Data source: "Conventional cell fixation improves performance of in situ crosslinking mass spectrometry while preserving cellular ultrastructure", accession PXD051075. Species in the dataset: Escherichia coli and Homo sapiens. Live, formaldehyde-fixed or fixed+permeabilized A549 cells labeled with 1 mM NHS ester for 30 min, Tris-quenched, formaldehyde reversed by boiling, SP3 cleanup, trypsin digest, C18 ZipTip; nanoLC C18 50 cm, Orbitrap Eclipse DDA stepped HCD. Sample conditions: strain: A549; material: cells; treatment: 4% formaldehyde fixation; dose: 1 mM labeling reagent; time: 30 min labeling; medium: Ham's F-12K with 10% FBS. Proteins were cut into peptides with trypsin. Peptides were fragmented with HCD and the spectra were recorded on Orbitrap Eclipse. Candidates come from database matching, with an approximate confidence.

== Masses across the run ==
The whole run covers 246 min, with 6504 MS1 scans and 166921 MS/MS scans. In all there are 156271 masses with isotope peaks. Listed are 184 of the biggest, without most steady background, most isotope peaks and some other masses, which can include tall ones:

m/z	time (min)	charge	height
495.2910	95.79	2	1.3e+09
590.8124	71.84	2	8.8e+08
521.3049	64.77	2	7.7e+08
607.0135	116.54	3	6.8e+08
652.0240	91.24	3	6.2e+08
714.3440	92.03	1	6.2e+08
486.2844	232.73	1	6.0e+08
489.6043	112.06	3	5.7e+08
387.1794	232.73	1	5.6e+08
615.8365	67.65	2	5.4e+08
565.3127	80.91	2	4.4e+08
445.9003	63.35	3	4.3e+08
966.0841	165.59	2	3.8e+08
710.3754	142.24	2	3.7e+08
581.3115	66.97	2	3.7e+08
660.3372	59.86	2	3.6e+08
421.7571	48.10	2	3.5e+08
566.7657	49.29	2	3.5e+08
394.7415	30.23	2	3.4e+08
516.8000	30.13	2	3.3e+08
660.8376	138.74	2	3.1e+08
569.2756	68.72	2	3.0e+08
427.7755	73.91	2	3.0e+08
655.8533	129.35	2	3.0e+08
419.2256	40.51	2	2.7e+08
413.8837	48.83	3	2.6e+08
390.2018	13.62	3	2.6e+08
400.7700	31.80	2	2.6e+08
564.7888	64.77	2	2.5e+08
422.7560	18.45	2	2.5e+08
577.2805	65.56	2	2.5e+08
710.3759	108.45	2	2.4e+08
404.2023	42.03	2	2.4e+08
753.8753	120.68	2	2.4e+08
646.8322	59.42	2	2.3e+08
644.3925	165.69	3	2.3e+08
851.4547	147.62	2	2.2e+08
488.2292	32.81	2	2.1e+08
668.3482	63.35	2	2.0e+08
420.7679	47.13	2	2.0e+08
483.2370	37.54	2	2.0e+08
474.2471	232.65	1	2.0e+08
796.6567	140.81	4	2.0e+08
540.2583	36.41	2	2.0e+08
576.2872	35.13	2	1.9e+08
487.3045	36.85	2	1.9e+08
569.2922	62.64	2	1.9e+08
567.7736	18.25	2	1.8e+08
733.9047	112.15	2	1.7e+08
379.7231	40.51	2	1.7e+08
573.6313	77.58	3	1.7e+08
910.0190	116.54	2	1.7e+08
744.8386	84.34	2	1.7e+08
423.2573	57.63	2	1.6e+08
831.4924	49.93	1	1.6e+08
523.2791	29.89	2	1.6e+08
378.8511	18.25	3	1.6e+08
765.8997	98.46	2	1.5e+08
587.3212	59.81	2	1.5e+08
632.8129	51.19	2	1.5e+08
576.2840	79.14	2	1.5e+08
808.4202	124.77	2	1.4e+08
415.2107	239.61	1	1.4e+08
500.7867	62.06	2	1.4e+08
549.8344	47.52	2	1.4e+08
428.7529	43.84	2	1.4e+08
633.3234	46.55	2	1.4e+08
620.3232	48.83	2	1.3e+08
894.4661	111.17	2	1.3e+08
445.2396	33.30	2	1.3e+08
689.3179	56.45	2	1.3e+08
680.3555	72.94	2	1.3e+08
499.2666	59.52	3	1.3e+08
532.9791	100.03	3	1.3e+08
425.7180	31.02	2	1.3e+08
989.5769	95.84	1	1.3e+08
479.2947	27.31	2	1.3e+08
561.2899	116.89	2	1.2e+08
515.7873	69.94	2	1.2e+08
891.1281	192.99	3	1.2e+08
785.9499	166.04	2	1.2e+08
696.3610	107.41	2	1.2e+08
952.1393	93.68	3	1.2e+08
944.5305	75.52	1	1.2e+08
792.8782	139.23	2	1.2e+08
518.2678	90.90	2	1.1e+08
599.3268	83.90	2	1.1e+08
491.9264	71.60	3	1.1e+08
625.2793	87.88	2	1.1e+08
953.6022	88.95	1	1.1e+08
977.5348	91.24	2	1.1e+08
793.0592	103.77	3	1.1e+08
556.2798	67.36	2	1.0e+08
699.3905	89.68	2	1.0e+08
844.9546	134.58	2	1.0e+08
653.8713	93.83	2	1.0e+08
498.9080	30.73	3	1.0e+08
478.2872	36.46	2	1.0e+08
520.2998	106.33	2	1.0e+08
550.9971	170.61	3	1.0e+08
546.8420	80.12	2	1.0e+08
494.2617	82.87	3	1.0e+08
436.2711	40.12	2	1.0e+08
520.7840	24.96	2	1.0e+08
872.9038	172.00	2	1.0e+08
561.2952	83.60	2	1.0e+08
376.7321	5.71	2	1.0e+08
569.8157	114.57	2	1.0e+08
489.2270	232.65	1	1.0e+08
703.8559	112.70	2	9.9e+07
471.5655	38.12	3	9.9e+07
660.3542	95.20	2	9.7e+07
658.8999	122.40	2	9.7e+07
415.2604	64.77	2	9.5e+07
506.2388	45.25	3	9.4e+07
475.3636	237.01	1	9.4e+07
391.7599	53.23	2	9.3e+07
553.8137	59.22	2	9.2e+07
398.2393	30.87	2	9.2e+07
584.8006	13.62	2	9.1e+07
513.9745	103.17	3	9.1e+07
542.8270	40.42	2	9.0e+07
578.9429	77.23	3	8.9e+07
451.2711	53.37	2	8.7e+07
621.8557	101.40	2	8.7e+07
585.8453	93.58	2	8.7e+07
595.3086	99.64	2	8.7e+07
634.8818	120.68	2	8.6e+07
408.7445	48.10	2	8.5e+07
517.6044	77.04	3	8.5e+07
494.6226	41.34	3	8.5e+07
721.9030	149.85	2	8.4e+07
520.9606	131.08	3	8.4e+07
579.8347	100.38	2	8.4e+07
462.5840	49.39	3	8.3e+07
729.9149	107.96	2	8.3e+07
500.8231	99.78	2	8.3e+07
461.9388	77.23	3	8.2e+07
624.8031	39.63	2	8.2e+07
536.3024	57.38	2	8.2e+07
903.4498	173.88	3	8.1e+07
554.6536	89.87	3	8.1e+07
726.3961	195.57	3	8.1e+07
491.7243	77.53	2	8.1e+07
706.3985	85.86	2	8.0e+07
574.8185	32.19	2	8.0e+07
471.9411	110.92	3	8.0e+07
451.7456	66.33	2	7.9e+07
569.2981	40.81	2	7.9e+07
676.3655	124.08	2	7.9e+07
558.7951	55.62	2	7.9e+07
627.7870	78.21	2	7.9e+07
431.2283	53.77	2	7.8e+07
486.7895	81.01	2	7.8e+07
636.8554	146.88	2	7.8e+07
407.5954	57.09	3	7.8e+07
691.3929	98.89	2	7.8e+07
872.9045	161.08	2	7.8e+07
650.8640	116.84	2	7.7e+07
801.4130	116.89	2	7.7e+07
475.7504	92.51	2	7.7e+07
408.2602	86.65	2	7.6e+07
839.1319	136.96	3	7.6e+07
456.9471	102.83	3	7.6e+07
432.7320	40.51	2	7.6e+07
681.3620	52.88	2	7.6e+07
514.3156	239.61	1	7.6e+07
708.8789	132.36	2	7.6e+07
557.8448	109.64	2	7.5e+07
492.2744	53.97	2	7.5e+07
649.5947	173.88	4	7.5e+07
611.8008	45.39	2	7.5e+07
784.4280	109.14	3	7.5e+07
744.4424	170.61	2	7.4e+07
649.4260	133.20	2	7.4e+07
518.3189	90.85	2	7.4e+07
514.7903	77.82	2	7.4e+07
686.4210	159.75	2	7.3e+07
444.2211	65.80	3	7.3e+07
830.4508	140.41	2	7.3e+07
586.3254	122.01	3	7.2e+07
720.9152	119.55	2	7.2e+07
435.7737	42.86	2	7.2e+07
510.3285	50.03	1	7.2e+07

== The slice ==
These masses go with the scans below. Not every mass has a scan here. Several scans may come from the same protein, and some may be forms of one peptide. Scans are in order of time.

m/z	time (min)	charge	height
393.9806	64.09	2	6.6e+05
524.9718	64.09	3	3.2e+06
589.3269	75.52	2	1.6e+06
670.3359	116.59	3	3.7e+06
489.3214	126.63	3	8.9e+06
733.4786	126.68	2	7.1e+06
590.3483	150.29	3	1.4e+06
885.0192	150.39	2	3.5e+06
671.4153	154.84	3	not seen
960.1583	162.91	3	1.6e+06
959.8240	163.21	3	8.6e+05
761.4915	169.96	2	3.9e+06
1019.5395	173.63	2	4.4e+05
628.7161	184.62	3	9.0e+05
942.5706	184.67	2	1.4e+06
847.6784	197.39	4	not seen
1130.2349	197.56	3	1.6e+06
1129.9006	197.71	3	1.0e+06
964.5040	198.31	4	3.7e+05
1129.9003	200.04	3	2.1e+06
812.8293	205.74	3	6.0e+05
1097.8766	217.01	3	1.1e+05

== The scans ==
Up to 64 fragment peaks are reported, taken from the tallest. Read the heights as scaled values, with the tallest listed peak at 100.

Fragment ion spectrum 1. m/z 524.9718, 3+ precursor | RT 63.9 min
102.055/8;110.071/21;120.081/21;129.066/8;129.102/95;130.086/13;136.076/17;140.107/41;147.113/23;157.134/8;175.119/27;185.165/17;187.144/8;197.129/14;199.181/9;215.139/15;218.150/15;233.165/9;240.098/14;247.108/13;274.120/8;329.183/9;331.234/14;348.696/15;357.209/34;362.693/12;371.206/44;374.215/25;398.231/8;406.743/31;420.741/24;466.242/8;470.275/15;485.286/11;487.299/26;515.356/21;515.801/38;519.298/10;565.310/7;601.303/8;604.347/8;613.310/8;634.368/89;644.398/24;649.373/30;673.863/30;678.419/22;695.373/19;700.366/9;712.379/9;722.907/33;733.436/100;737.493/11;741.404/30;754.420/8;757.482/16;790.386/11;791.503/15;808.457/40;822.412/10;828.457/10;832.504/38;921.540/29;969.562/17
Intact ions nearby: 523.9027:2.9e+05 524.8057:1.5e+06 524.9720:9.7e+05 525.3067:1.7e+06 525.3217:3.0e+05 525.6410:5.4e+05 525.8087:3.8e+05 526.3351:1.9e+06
Proposed peptides:
#1 KFSGK(prop)HVVFIAQR, probability 90%
Assigned peaks: 110.071: immonium H, 120.081: immonium F, 175.119: y1, 329.183: SGK(prop) internal, 362.693: b6-17^2, 371.206: b6^2, 374.215: y3, 420.741: b7^2, 466.242: SGK(prop)H internal, 470.275: b8^2, 485.286: y8^2, 487.299: y4, 519.298: precursor-17^3, 604.347: b5, 634.368: y5, 649.373: y11^2, 722.907: y12^2, 733.436: y6, 741.404: b6, 832.504: y7, 921.540: b8-18, 969.562: y8

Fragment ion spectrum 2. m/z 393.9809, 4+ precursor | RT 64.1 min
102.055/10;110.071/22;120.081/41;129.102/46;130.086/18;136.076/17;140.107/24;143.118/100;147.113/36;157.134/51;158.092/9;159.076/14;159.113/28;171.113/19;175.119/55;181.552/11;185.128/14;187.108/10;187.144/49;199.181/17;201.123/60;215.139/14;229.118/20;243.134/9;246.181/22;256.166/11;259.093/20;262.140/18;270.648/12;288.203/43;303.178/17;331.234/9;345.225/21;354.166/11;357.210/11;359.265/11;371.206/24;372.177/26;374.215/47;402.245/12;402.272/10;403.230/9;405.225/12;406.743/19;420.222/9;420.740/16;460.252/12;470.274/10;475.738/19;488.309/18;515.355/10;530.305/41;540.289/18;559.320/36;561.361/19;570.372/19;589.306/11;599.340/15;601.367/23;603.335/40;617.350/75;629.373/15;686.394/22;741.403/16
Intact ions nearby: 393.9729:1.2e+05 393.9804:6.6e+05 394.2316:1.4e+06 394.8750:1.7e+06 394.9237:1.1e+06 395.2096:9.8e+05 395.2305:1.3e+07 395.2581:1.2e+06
Same neutral mass as scan 1, in a different charge state and at about the same time. Recurring here: scan 1's b6, b6^2, b7^2, b8^2, y1 and y3.
Proposed peptides:
#1 KFSGK(prop)HVVFIAQR, probability 80%
#2 K(prop)FSGKHVVFIAQR, probability 5%
The fragments leave the site open.
Assigned peaks, assuming the first: 110.071: immonium H, 120.081: immonium F, 158.092: y1-17, 175.119: y1, 303.178: y2, 371.206: b6^2, 374.215: y3, 420.222: b4, 420.740: b7^2, 460.252: FIAQ internal, 470.274: b8^2, 741.403: b6

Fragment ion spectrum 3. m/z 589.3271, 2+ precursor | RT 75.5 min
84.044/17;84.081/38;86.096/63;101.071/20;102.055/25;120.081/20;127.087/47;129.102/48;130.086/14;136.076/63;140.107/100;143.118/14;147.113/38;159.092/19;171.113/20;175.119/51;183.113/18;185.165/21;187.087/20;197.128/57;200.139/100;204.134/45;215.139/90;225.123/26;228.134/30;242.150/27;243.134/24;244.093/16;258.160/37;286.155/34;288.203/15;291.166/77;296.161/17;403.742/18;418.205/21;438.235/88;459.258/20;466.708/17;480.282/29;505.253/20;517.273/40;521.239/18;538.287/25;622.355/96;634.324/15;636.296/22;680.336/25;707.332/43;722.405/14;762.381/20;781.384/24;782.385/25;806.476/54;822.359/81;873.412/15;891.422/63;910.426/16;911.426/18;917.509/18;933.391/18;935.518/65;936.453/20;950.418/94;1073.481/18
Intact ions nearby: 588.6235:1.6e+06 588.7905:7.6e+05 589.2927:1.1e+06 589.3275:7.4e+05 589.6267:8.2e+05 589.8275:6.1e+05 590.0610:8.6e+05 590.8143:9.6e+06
Proposed peptides:
#1 ELEK(prop)K(prop)FSGK, probability 90%
Assigned peaks: 84.044: immonium E-18, 84.081: immonium K-17, 86.096: immonium L/I, 102.055: a1, 120.081: immonium F, 129.102: y1-18, 130.086: y1-17, 147.113: y1, 204.134: y2, 215.139: a2, 225.123: b2-18, 243.134: b2, 291.166: y3, 403.742: y6^2, 438.235: y4, 459.258: y7-18^2, 538.287: b4-18, 622.355: y5, 722.405: b5-18, 806.476: y6, 917.509: y7-18, 935.518: y7

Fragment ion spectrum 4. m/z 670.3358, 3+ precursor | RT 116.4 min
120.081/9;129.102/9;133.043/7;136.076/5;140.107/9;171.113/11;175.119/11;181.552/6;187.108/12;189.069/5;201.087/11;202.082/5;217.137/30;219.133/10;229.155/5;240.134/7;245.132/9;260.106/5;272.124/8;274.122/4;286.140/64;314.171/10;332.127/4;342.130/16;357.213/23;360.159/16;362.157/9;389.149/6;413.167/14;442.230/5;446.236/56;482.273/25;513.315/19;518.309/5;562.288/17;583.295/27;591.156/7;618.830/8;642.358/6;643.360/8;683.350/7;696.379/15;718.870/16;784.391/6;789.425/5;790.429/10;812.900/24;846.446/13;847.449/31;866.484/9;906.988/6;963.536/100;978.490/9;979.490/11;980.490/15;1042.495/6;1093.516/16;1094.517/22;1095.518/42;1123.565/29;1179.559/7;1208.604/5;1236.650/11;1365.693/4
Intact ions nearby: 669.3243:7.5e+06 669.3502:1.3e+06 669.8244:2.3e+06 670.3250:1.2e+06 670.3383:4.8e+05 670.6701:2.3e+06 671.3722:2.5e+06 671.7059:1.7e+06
Proposed peptides:
#1 LGDVGMAELC(cam)PGLLHPSSR, probability 99%
Assigned peaks: 133.043: immonium C(cam), 171.113: b2, 175.119: y1, 189.069: GM internal, 201.087: AE internal, 260.106: GMA internal, 272.124: GDV internal, 274.122: LC(cam) internal, 286.140: b3, 314.171: AEL internal, 332.127: MAE internal, 389.149: GMAE internal, 442.230: b5, 446.236: y4, 482.273: y9^2, 518.309: PGLLH internal, 562.288: y10^2, 583.295: y5, 618.830: y11^2, 683.350: y12^2, 696.379: y6, 718.870: y13^2, 784.391: y14^2, 812.900: y15^2, 866.484: y8, 963.536: y9, 1123.565: y10, 1236.650: y11, 1365.693: y12

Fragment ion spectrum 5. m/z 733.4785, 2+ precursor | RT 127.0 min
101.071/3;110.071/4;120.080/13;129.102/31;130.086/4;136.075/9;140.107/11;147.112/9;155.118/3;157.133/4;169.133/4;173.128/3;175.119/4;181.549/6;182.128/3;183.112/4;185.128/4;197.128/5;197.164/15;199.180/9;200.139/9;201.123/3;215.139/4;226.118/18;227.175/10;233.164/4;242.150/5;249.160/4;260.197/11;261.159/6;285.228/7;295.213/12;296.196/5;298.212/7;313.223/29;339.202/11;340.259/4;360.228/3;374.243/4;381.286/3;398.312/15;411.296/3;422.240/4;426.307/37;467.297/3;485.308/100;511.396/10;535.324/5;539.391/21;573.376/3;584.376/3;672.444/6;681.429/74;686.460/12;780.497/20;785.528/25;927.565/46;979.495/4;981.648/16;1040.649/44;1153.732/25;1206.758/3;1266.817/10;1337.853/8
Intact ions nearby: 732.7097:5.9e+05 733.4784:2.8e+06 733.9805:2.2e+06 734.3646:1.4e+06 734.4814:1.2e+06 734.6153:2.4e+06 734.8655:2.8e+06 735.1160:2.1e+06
Proposed peptides:
#1 KAIIIFVPVPQLK, probability 99%
Assigned peaks: 101.071: immonium Q, 120.080: immonium F, 129.102: y1-18, 130.086: y1-17, 147.112: y1, 157.133: AI-28 internal, 169.133: VP-28 internal, 182.128: b2-18, 183.112: b2-17, 185.128: AI internal, 197.128: VP internal, 199.180: II-28 internal, 200.139: b2, 226.118: PQ internal, 227.175: II internal, 233.164: IF-28 internal, 242.150: QL internal, 260.197: y2, 261.159: IF internal, 285.228: a3, 295.213: b3-18, 296.196: b3-17, 298.212: AII internal, 313.223: b3, 339.202: PQL internal, 340.259: III internal, 360.228: IFV internal, 374.243: IIF internal, 398.312: a4, 411.296: AIII internal, 422.240: PVPQ internal, 426.307: b4, 467.297: y4-18, 485.308: y4, 511.396: a5, 535.324: PVPQL internal, 539.391: b5, 584.376: y5, 681.429: y6, 686.460: b6, 780.497: y7, 785.528: b7, 927.565: y8, 981.648: b9, 1040.649: y9, 1153.732: y10, 1206.758: b11, 1266.817: y11, 1337.853: y12

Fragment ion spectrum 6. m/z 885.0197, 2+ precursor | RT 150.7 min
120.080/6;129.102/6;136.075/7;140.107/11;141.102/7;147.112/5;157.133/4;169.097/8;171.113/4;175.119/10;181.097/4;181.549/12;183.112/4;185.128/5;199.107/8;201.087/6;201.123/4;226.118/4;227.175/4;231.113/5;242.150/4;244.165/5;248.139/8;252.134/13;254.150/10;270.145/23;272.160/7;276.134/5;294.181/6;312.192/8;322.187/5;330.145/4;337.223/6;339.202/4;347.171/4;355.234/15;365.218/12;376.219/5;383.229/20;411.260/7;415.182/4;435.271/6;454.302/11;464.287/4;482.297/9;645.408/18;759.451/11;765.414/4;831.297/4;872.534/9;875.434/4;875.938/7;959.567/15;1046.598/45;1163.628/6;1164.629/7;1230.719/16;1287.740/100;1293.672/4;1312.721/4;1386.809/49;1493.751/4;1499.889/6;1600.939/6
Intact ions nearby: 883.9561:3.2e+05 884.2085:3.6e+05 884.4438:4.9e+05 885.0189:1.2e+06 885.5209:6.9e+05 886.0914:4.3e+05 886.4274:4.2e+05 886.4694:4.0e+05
Proposed peptides:
#1 APTIVGK(prop)SSLNPILFR, probability 90%
Assigned peaks: 120.080: immonium F, 141.102: a2, 169.097: b2, 171.113: PT-28 internal, 175.119: y1, 181.097: PT-18 internal, 183.112: SL-18 internal, 199.107: PT internal, 201.123: SL internal, 227.175: IL internal, 242.150: a3, 244.165: K(prop)S-28 internal, 252.134: b3-18, 254.150: K(prop)S-18 internal, 270.145: b3, 272.160: K(prop)S internal, 294.181: PTI-18 internal, 312.192: PTI internal, 322.187: y2, 355.234: a4, 365.218: b4-18, 383.229: b4, 411.260: PTIV internal, 435.271: y3, 454.302: a5, 464.287: b5-18, 482.297: b5, 645.408: y5, 759.451: y6, 872.534: y7, 959.567: y8, 1046.598: y9, 1230.719: y10, 1287.740: y11, 1386.809: y12, 1499.889: y13, 1600.939: y14

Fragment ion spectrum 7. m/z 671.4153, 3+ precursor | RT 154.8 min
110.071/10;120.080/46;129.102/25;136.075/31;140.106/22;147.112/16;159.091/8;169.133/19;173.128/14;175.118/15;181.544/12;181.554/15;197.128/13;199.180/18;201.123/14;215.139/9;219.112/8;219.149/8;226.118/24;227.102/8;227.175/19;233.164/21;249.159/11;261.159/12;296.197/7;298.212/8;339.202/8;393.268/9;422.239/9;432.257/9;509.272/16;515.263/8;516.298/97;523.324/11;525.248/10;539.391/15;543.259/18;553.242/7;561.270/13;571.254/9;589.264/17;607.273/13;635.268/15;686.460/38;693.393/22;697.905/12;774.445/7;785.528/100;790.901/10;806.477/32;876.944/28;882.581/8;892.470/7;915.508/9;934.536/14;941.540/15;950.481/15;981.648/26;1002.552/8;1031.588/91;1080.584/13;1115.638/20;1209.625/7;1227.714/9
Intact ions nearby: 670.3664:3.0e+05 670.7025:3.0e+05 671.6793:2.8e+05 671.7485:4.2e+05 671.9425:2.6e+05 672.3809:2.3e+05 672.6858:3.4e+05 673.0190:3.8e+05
Against scan 5, this peptide measures about 546.28 Da heavier. Recurring here: scan 5's b5, b6, b7, b9 and y1. Moved by the same mass: scan 5's y2 to 806.477 (y6 here), y4 to 1031.588 (y8 here), y6 to 1227.714 (y10 here).
Proposed peptides:
#1 KAIIIFVPVPQLK(prop)SFQK, probability 90%
Assigned peaks: 120.080: immonium F, 129.102: y1-18, 147.112: y1, 169.133: VP-28 internal, 197.128: VP internal, 199.180: II-28 internal, 226.118: PQ internal, 227.175: II internal, 233.164: IF-28 internal, 261.159: IF internal, 296.197: b3-17, 298.212: LK(prop) internal, 339.202: PQL internal, 393.268: b7^2, 422.239: y3, 509.272: y4, 516.298: y8^2, 523.324: PQLK(prop) internal, 539.391: b5, 686.460: b6, 693.393: y5, 785.528: b7, 806.477: y6, 882.581: b8, 934.536: y7, 981.648: b9, 1031.588: y8, 1227.714: y10

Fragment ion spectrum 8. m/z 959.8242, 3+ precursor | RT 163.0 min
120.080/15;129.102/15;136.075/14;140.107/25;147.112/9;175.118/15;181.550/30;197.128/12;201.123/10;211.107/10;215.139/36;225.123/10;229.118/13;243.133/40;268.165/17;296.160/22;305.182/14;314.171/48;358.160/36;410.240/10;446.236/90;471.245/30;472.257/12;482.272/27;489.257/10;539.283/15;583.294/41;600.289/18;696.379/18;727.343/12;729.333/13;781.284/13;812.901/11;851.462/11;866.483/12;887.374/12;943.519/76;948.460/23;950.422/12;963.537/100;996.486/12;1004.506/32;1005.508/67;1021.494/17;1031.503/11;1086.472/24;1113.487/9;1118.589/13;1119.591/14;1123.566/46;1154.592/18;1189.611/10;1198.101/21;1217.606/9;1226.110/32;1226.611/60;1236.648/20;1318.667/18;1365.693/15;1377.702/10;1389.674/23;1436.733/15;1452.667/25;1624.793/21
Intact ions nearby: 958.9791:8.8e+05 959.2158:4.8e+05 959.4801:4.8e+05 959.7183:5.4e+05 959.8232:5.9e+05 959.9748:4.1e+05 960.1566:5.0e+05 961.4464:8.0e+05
Relative to scan 4, the neutral mass is about 868.47 Da heavier. Shared peaks include scan 4's y6, y8, y9, y9^2, y10, y11, y12 and y15^2.
Proposed peptides:
#1 ELALGSNK(prop)LGDVGMAELC(cam)PGLLHPSSR, probability 85%
Assigned peaks: 175.118: y1, 215.139: a2, 225.123: b2-18, 243.133: b2, 268.165: PGL internal, 296.160: b3-18, 314.171: b3, 446.236: y4, 482.272: y9^2, 583.294: y5, 696.379: y6, 812.901: y15^2, 851.462: b8-18, 866.483: y8, 948.460: y18^2, 963.537: y9, 996.486: y19-17^2, 1123.566: y10, 1217.606: y23-17^2, 1226.110: y23^2, 1226.611: y23^2 M+1, 1236.648: y11, 1365.693: y12, 1436.733: y13, 1624.793: y15

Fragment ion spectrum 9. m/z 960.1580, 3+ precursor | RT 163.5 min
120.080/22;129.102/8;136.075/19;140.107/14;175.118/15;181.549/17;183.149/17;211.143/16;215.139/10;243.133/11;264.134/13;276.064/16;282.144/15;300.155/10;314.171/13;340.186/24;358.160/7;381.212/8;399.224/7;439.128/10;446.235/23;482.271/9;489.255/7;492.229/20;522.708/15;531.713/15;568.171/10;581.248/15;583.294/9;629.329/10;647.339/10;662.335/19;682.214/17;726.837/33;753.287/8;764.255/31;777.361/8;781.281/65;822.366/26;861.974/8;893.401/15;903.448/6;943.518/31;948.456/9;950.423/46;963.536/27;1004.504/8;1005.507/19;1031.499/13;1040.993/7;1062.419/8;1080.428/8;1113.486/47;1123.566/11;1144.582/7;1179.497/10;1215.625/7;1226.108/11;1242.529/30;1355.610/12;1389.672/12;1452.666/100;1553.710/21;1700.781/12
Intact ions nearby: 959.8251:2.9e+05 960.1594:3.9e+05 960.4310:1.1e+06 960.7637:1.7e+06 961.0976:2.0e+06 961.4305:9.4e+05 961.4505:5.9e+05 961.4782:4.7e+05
Proposed peptides:
#1 ELALGSNK(cam)LGDVGMAELC(cam)PGLLHPSSR, probability 30%
Assigned peaks: 175.118: y1, 215.139: a2, 243.133: b2, 314.171: b3, 446.235: y4, 482.271: y9^2, 583.294: y5, 647.339: b13-18^2, 948.456: y18^2, 963.536: y9, 1123.566: y10

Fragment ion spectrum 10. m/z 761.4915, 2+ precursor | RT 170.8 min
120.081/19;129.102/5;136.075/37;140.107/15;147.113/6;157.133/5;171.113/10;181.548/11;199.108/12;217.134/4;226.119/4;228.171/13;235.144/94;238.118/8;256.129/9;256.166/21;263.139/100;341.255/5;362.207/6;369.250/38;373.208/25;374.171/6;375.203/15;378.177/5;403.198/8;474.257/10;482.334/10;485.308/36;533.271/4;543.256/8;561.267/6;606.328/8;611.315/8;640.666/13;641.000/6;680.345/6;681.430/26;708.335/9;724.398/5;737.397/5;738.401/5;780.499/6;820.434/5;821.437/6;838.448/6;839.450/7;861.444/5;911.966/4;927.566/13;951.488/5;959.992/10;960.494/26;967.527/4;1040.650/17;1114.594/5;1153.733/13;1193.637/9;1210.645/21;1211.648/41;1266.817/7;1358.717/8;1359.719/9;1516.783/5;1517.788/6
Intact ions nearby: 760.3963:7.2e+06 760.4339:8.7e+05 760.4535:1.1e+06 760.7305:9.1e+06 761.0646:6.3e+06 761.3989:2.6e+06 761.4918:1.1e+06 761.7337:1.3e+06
Relative to scan 5, the neutral mass is about 56.03 Da heavier. Recurring here: scan 5's y1, y4, y6, y7, y8, y9, y10 and y11. Moved by the same mass: scan 5's b2 to 256.166, b3 to 369.250, b4 to 482.334.
Proposed peptides:
#1 K(prop)AIIIFVPVPQLK, probability 90%
Assigned peaks: 120.081: immonium F, 129.102: y1-18, 147.113: y1, 157.133: a1, 228.171: a2, 256.166: b2, 341.255: a3, 369.250: b3, 482.334: b4, 485.308: y4, 681.430: y6, 780.499: y7, 927.566: y8, 1040.650: y9, 1153.733: y10, 1266.817: y11

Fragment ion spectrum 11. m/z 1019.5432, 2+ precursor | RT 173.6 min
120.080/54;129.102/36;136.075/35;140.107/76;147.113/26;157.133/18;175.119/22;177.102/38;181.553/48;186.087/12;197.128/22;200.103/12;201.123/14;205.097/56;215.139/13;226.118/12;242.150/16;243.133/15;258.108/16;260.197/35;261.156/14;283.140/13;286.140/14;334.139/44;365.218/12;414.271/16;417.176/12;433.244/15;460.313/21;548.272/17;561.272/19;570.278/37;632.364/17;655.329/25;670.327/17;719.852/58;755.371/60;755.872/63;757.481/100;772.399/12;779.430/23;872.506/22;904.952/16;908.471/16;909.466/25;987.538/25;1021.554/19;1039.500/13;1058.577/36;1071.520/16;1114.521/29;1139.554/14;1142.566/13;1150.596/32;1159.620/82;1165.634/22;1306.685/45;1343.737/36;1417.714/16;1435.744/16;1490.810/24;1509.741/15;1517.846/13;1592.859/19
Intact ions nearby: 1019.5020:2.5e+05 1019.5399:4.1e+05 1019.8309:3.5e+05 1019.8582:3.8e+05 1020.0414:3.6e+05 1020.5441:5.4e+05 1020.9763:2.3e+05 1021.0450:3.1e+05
Proposed peptides:
#1 GFELTFK(prop)TADDPSLSLIK, probability 90%
Assigned peaks: 120.080: immonium F, 129.102: y1-18, 147.113: y1, 177.102: a2, 205.097: b2, 260.197: y2, 334.139: b3, 433.244: TFK(prop) internal, 460.313: y4, 548.272: b5, 757.481: y7, 872.506: y8, 987.538: y9, 1058.577: y10, 1159.620: y11, 1343.737: y12, 1490.810: y13

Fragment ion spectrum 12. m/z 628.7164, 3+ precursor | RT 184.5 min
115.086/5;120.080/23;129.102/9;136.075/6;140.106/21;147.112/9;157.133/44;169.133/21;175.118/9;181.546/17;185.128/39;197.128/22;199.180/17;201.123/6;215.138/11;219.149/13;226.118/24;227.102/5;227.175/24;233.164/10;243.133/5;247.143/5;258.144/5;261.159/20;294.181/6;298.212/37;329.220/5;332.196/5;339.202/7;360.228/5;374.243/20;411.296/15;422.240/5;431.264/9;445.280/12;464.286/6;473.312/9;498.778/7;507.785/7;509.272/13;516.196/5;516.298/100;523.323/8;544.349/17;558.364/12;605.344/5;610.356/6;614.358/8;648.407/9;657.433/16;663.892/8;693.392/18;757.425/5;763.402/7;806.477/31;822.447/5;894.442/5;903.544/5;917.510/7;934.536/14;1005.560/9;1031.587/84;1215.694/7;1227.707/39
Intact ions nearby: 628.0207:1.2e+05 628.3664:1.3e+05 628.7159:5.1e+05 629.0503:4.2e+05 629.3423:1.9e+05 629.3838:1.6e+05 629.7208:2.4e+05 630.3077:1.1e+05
Relative to scan 7, this peptide measures about 128.10 Da lighter. Recurring here: scan 7's y3, y4, y5, y6, y7, y8, y8^2 and y10. Shifted by that mass: scan 7's b5 to 411.296 (b4 here), b6 to 558.364 (b5 here), b7 to 657.433 (b6 here).
Proposed peptides:
#1 AIIIFVPVPQLK(prop)SFQK, probability 90%
Assigned peaks: 120.080: immonium F, 129.102: y1-18, 147.112: y1, 157.133: a2, 169.133: VP-28 internal, 185.128: b2, 197.128: VP internal, 199.180: II-28 internal, 219.149: FV-28 internal, 226.118: PQ internal, 227.175: II internal, 233.164: IF-28 internal, 247.143: FV internal, 258.144: y2-17, 261.159: IF internal, 294.181: PVP internal, 298.212: b3, 339.202: PQL internal, 360.228: IFV internal, 374.243: IIF internal, 411.296: b4, 422.240: y3, 473.312: IIFV internal, 507.785: y8-17^2, 509.272: y4, 516.298: y8^2, 523.323: PQLK(prop) internal, 558.364: b5, 610.356: PQLK(prop)S internal, 614.358: y10^2, 657.433: b6, 663.892: y11^2, 693.392: y5, 757.425: PQLK(prop)SF internal, 806.477: y6, 917.510: y7-17, 934.536: y7, 1031.587: y8, 1227.707: y10

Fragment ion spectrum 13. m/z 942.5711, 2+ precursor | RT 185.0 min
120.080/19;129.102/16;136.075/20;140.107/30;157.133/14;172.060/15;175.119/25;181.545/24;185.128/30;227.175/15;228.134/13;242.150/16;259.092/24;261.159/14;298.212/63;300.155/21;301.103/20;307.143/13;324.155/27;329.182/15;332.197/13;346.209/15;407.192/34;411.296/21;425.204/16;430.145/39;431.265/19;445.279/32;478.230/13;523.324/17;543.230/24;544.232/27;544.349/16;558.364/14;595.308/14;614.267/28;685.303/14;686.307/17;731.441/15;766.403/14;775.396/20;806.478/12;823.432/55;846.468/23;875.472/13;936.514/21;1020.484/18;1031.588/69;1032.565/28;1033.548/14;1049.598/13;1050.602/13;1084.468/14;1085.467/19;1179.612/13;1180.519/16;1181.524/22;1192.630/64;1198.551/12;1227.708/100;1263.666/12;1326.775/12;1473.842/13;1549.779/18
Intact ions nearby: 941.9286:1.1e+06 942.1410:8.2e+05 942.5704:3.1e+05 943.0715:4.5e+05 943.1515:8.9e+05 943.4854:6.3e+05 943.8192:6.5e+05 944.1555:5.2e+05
Proposed peptides:
#1 AIIIFVPVPQLK(prop)SFQK, probability 35%
Assigned peaks: 120.080: immonium F, 129.102: y1-18, 157.133: a2, 185.128: b2, 298.212: b3, 411.296: b4, 523.324: PQLK(prop) internal, 558.364: b5, 806.478: y6, 1031.588: y8, 1227.708: y10, 1326.775: y11, 1473.842: y12

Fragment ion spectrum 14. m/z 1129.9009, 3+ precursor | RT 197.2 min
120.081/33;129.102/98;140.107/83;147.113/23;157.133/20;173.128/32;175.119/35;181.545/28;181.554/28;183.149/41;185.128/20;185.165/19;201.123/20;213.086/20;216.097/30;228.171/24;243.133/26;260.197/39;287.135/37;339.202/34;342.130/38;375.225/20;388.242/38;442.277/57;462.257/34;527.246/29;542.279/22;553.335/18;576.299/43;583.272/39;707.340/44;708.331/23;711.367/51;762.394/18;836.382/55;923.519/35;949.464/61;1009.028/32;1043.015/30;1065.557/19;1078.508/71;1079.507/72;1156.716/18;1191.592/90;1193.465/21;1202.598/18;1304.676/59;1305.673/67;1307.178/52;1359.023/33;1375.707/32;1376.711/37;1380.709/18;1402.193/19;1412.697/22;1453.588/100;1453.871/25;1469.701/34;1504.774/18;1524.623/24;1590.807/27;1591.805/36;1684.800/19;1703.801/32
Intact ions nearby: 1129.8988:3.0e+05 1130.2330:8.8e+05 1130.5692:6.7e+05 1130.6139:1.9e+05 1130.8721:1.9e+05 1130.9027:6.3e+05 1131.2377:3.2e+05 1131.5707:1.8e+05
Proposed peptides:
#1 IVKPNGEK(cam)PDEFESGISQALLELEMNSDLK, probability 35%
#2 IVK(cam)PNGEKPDEFESGISQALLELEMNSDLK, probability 30%
The fragments leave the site open.
Assigned peaks, assuming the first: 120.081: immonium F, 129.102: y1-18, 147.113: y1, 185.165: a2, 260.197: y2, 287.135: SQA internal, 342.130: PDE internal, 375.225: y3, 462.257: y4, 527.246: EK(cam)PD internal, 576.299: y5, 707.340: y6, 836.382: y7, 949.464: y8, 1078.508: y9, 1079.507: y9 M+1, 1191.592: y10, 1304.676: y11, 1305.673: y11 M+1, 1375.707: y12, 1376.711: y12 M+1, 1590.807: y14, 1591.805: y14 M+1

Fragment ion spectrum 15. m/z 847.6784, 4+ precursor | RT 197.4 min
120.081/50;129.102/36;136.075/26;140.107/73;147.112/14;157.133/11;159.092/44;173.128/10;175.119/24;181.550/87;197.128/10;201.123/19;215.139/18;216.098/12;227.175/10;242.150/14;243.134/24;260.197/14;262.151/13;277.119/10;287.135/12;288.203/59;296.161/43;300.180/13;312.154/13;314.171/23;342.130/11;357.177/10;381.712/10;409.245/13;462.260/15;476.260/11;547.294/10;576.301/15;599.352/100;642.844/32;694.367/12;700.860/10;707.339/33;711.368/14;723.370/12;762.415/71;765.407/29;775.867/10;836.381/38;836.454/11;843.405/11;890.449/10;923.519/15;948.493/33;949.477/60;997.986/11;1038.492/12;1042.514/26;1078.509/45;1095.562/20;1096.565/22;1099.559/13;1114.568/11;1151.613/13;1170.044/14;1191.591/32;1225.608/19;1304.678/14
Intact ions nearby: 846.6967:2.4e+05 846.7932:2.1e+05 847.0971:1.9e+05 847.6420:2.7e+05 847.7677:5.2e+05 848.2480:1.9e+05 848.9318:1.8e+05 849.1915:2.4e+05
Proposed peptides:
#1 IVKPNGEK(cam)PDEFESGISQALLELEMNSDLK, probability 15%
#2 IVK(cam)PNGEKPDEFESGISQALLELEMNSDLK, probability 15%
The fragments leave the site open.
Assigned peaks, assuming the first: 120.081: immonium F, 129.102: y1-18, 147.112: y1, 260.197: y2, 287.135: SQA internal, 342.130: PDE internal, 462.260: y4, 576.301: y5, 707.339: y6, 836.381: y7, 890.449: b16-18^2, 923.519: b8, 949.477: y8, 997.986: b18-18^2, 1042.514: b19^2, 1078.509: y9, 1191.591: y10, 1304.678: y11

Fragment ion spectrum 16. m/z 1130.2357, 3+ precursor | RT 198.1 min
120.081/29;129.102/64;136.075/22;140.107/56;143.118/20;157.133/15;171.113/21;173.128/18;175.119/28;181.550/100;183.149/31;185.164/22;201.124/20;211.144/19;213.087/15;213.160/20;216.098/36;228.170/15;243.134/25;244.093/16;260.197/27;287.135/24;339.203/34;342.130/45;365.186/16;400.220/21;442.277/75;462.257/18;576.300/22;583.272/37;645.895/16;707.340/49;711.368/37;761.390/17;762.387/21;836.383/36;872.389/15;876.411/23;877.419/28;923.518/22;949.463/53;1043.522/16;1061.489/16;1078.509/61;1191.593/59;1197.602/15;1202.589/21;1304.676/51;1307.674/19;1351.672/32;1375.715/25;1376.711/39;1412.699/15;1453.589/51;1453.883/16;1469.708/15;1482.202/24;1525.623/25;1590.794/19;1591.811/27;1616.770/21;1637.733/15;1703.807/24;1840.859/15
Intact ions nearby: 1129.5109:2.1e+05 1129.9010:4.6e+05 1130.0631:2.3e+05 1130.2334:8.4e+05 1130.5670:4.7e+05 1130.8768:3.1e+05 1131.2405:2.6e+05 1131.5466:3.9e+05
Proposed peptides:
#1 IVKPNGEK(cm)PDEFESGISQALLELEMNSDLK, probability 20%
#2 IVK(cm)PNGEKPDEFESGISQALLELEMNSDLK, probability 20%
The fragments leave the site open.
Assigned peaks, assuming the first: 120.081: immonium F, 129.102: y1-18, 185.164: a2, 211.144: b4-17^2, 213.160: b2, 260.197: y2, 287.135: SQA internal, 342.130: PDE internal, 400.220: ISQA internal, 462.257: y4, 576.300: y5, 707.340: y6, 836.383: y7, 949.463: y8, 1061.489: y9-17, 1078.509: y9, 1191.593: y10, 1304.676: y11, 1375.715: y12, 1376.711: y12 M+1, 1412.699: b12, 1590.794: y14, 1591.811: y14 M+1

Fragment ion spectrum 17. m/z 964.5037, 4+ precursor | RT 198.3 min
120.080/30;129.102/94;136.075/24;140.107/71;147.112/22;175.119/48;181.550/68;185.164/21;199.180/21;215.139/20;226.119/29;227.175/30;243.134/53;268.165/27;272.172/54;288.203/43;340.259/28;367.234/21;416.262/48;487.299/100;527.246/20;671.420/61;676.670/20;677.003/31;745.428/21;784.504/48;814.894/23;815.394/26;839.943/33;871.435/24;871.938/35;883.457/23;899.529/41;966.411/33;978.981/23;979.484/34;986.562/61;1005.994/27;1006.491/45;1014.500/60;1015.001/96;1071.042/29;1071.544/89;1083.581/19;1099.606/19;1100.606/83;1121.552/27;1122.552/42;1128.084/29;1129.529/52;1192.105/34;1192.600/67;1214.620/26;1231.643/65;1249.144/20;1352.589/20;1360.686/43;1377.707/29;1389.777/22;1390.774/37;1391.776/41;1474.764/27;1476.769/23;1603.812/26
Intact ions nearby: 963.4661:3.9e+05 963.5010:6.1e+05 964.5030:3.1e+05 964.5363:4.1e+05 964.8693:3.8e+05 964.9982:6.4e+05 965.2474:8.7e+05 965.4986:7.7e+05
Proposed peptides:
#1 IVKPNGEKPDEFESGISQALLELEMNSDLK(prop)AQLR, probability 40%
Assigned peaks: 120.080: immonium F, 175.119: y1, 185.164: a2, 268.165: b5-17^2, 288.203: y2, 416.262: y3, 487.299: y4, 671.420: y5, 784.504: y6, 883.457: y23^3, 899.529: y7, 986.562: y8, 1083.581: y9-17, 1100.606: y9, 1214.620: y10-17, 1231.643: y10, 1360.686: y11

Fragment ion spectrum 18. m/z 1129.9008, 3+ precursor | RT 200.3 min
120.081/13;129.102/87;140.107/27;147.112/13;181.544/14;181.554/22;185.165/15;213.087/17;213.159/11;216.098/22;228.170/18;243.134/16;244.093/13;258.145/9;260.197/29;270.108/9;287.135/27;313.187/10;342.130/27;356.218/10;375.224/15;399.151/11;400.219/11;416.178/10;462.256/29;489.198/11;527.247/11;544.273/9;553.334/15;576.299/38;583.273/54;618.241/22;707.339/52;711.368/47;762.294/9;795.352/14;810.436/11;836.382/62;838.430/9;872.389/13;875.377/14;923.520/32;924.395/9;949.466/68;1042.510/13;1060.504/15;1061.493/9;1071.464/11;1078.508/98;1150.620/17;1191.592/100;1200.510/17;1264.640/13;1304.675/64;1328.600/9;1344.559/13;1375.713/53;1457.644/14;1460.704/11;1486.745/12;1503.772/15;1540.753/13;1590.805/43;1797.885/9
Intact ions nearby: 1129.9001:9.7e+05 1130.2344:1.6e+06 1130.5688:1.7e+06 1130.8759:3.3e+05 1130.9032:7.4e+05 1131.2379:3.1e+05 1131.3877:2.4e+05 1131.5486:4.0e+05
Proposed peptides:
#1 IVK(cam)PNGEKPDEFESGISQALLELEMNSDLK, probability 35%
#2 IVKPNGEK(cam)PDEFESGISQALLELEMNSDLK, probability 35%
The fragments leave the site open.
Assigned peaks, assuming the first: 120.081: immonium F, 129.102: y1-18, 147.112: y1, 185.165: a2, 213.087: PD internal, 213.159: b2, 216.098: SQ internal, 243.134: LE internal, 258.145: EK internal, 260.197: y2, 287.135: SQA internal, 313.187: QAL internal, 342.130: PDE internal, 356.218: LLE internal, 375.224: y3, 400.219: ISQA internal, 462.256: y4, 489.198: PDEF internal, 576.299: y5, 618.241: PDEFE internal, 707.339: y6, 836.382: y7, 949.466: y8, 1042.510: b19^2, 1060.504: y9-18, 1078.508: y9, 1191.592: y10, 1304.675: y11, 1375.713: y12, 1486.745: y13-17, 1503.772: y13, 1540.753: b13, 1590.805: y14, 1797.885: b16

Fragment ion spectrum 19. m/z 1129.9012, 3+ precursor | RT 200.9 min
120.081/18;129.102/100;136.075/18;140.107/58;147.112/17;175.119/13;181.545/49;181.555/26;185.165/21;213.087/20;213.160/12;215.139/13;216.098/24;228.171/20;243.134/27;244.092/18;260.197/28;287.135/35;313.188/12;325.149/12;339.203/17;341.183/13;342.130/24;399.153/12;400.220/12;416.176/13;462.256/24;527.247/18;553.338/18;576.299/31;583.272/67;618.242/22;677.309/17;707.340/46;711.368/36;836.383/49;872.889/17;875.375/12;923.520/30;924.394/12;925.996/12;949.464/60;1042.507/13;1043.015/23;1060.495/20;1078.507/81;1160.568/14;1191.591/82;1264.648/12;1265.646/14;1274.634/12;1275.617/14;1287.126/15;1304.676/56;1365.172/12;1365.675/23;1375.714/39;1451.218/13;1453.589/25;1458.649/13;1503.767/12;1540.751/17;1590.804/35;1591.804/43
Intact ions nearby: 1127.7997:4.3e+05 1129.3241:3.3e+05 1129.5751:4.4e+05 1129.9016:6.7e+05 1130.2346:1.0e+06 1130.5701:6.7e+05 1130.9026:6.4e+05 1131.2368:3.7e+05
Proposed peptides:
#1 IVK(cam)PNGEKPDEFESGISQALLELEMNSDLK, probability 35%
#2 IVKPNGEK(cam)PDEFESGISQALLELEMNSDLK, probability 35%
The fragments leave the site open.
Assigned peaks, assuming the first: 120.081: immonium F, 129.102: y1-18, 147.112: y1, 185.165: a2, 213.087: PD internal, 213.160: b2, 215.139: LE-28 internal, 216.098: SQ internal, 243.134: LE internal, 260.197: y2, 287.135: SQA internal, 313.188: QAL internal, 341.183: KPD internal, 342.130: PDE internal, 400.220: ISQA internal, 462.256: y4, 576.299: y5, 618.242: PDEFE internal, 707.340: y6, 836.383: y7, 923.520: b8, 949.464: y8, 1042.507: b19^2, 1043.015: b19^2 M+1, 1060.495: y9-18, 1078.507: y9, 1191.591: y10, 1264.648: b11, 1265.646: b11 M+1, 1304.676: y11, 1375.714: y12, 1503.767: y13, 1540.751: b13, 1590.804: y14, 1591.804: y14 M+1

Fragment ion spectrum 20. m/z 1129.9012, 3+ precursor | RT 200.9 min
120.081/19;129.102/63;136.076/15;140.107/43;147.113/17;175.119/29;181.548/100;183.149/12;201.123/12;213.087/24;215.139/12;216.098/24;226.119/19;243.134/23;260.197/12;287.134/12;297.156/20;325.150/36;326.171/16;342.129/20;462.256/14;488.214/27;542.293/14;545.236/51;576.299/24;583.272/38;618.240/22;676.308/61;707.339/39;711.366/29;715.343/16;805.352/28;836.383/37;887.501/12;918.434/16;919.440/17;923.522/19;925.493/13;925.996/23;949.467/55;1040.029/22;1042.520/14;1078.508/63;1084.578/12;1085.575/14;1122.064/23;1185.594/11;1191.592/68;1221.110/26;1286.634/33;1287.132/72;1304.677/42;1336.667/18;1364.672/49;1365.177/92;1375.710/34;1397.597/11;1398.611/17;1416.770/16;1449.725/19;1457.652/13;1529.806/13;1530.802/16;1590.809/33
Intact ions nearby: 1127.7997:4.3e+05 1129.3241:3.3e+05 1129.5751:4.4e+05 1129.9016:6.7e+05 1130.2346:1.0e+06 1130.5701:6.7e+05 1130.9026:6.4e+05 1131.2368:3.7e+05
Proposed peptides:
#1 IVKPNGEK(cam)PDEFESGISQALLELEMNSDLK, probability 15%
#2 IVK(cam)PNGEKPDEFESGISQALLELEMNSDLK, probability 15%
The fragments leave the site open.
Assigned peaks, assuming the first: 120.081: immonium F, 129.102: y1-18, 147.113: y1, 260.197: y2, 287.134: SQA internal, 342.129: PDE internal, 462.256: y4, 488.214: LEMN internal, 576.299: y5, 618.240: PDEFE internal, 707.339: y6, 836.383: y7, 949.467: y8, 1042.520: b19^2, 1078.508: y9, 1191.592: y10, 1304.677: y11, 1375.710: y12, 1590.809: y14

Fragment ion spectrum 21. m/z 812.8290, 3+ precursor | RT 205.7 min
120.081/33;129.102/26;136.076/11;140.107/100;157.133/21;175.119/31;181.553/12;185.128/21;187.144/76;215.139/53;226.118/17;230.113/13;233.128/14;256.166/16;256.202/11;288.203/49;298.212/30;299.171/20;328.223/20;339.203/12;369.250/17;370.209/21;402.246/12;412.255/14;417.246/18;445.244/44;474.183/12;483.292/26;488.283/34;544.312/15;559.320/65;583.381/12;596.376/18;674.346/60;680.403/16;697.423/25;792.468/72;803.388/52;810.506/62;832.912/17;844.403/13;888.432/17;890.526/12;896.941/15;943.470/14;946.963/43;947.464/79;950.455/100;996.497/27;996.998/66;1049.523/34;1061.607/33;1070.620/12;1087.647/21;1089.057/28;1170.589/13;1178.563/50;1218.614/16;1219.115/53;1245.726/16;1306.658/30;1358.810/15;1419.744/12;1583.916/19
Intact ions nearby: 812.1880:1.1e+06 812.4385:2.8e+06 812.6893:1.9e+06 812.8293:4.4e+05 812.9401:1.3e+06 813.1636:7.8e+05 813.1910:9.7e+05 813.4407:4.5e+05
Proposed peptides:
#1 AIIIFVPVPQLK(prop)SFQK(prop)IQVR, probability 35%
Assigned peaks: 120.081: immonium F, 157.133: a2, 175.119: y1, 185.128: b2, 298.212: b3, 402.246: y3, 792.468: y12^2, 890.526: y14^2, 1061.607: y8, 1245.726: y9, 1358.810: y10, 1583.916: y12

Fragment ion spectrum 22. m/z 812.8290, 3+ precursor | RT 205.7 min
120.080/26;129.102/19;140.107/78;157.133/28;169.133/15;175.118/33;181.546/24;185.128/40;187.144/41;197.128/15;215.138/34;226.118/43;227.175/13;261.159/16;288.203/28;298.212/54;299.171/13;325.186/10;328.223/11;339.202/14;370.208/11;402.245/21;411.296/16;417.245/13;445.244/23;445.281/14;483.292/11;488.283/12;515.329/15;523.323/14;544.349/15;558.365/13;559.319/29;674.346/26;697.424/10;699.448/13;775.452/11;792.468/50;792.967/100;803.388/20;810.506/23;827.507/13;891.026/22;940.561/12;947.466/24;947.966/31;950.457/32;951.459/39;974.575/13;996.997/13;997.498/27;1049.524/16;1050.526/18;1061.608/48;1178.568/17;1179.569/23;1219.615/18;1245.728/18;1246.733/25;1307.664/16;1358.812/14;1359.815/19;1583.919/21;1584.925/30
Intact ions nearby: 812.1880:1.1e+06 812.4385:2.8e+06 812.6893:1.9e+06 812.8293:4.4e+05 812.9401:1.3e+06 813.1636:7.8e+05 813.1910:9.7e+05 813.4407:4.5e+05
Against scan 12, the neutral mass is about 552.34 Da heavier. Recurring here: that scan's b2, b3, b4 and b5. Shifted by that mass: that scan's y1 to 699.448 (y5 here), y3 to 974.575 (y7 here), y4 to 1061.608 (y8 here), y5 to 1245.728 (y9 here), y6 to 1358.812 (y10 here).
Proposed peptides:
#1 AIIIFVPVPQLK(prop)SFQK(prop)IQVR, probability 90%
Assigned peaks: 120.080: immonium F, 157.133: a2, 175.118: y1, 185.128: b2, 298.212: b3, 325.186: VPQ internal, 339.202: PQL internal, 402.245: y3, 411.296: b4, 515.329: y4, 523.323: PQLK(prop) internal, 558.365: b5, 699.448: y5, 792.468: y12^2, 827.507: y6, 974.575: y7, 1061.608: y8, 1245.728: y9, 1246.733: y9 M+1, 1358.812: y10, 1359.815: y10 M+1, 1583.919: y12, 1584.925: y12 M+1

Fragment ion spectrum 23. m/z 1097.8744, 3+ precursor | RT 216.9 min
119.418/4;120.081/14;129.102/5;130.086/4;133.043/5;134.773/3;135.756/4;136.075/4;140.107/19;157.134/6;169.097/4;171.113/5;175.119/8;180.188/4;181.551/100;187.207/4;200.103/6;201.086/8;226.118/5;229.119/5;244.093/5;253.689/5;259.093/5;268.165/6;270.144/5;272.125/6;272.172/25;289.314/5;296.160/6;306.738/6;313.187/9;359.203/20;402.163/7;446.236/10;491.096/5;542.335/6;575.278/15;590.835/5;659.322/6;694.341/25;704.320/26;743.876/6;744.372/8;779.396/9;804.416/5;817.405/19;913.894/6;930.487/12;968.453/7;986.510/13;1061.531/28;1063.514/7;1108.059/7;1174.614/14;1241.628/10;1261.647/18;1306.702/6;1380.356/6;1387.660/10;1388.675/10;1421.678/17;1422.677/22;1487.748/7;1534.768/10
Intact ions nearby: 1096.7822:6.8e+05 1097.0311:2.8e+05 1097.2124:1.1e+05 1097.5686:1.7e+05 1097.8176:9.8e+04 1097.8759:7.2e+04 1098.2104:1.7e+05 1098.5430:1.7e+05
Proposed peptides:
#1 MLLK(prop)C(cam)QGVSDQAVAEALC(cam)SIMLLEESSPR, probability 85%
Assigned peaks: 133.043: immonium C(cam), 171.113: AV internal, 175.119: y1, 200.103: QA internal, 201.086: AE internal, 244.093: DQ internal, 259.093: EE internal, 272.125: AEA internal, 272.172: y2, 359.203: y3, 402.163: SDQA internal, 446.236: y4, 542.335: b4, 575.278: y5, 694.341: b12^2, 704.320: y6, 743.876: b13^2, 744.372: b13^2 M+1, 779.396: b14^2, 817.405: y7, 930.487: y8, 986.510: b8, 1061.531: y9, 1174.614: y10, 1261.647: y11, 1387.660: b12, 1388.675: b12 M+1, 1421.678: y12, 1422.677: y12 M+1, 1534.768: y13

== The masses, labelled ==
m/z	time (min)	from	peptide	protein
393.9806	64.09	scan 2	KFSGK(prop)HVVFIAQR (site uncertain)	RPS7
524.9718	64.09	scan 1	KFSGK(prop)HVVFIAQR	RPS7
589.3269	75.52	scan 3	ELEK(prop)K(prop)FSGK	RPS7
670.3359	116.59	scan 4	LGDVGMAELC(cam)PGLLHPSSR	RNH1
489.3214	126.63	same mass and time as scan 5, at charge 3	KAIIIFVPVPQLK	RPS7
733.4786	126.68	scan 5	KAIIIFVPVPQLK	RPS7
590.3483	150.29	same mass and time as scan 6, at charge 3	APTIVGK(prop)SSLNPILFR	DDOST
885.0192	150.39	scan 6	APTIVGK(prop)SSLNPILFR	DDOST
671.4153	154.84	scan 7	KAIIIFVPVPQLK(prop)SFQK	RPS7
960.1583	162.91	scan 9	ELALGSNK(cam)LGDVGMAELC(cam)PGLLHPSSR (only a guess)	RNH1, if the peptide is right
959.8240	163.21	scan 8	ELALGSNK(prop)LGDVGMAELC(cam)PGLLHPSSR	RNH1
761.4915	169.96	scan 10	K(prop)AIIIFVPVPQLK	RPS7
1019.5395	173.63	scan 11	GFELTFK(prop)TADDPSLSLIK	DDOST
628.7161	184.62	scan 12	AIIIFVPVPQLK(prop)SFQK	RPS7
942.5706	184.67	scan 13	AIIIFVPVPQLK(prop)SFQK (only a guess)	RPS7, if the peptide is right
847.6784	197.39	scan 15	IVKPNGEK(cam)PDEFESGISQALLELEMNSDLK (only a guess)	RPS7, if the peptide is right
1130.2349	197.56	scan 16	IVKPNGEK(cm)PDEFESGISQALLELEMNSDLK (only a guess)	RPS7, if the peptide is right
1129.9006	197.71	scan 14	IVKPNGEK(cam)PDEFESGISQALLELEMNSDLK (only a guess)	RPS7, if the peptide is right
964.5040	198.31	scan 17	IVKPNGEKPDEFESGISQALLELEMNSDLK(prop)AQLR (only a guess)	RPS7, if the peptide is right
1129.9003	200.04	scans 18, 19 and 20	IVK(cam)PNGEKPDEFESGISQALLELEMNSDLK (only a guess)	RPS7, if the peptide is right
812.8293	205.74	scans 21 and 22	AIIIFVPVPQLK(prop)SFQK(prop)IQVR	RPS7
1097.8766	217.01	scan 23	MLLK(prop)C(cam)QGVSDQAVAEALC(cam)SIMLLEESSPR	COG1

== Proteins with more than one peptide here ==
- Scans 1, 2, 3, 5, 7, 10, 12 and 22: 6 peptides of Small ribosomal subunit protein eS7 (RPS7, P62081). These scans cover residues 58-78 and 82-98 of its 194 residues. Scans 13, 14, 15, 16, 17, 18, 19, 20 and 21 may belong here too.
- Scans 4 and 8: 2 peptides of Ribonuclease inhibitor (RNH1, P13489). These scans cover residues 231-257 of its 461 residues. Scan 9 may belong here too.
- Scans 6 and 11: 2 peptides of Dolichyl-diphosphooligosaccharide--protein glycosyltransferase 48 kDa subunit (DDOST, P39656). These scans cover residues 71-88 and 183-198 of its 456 residues.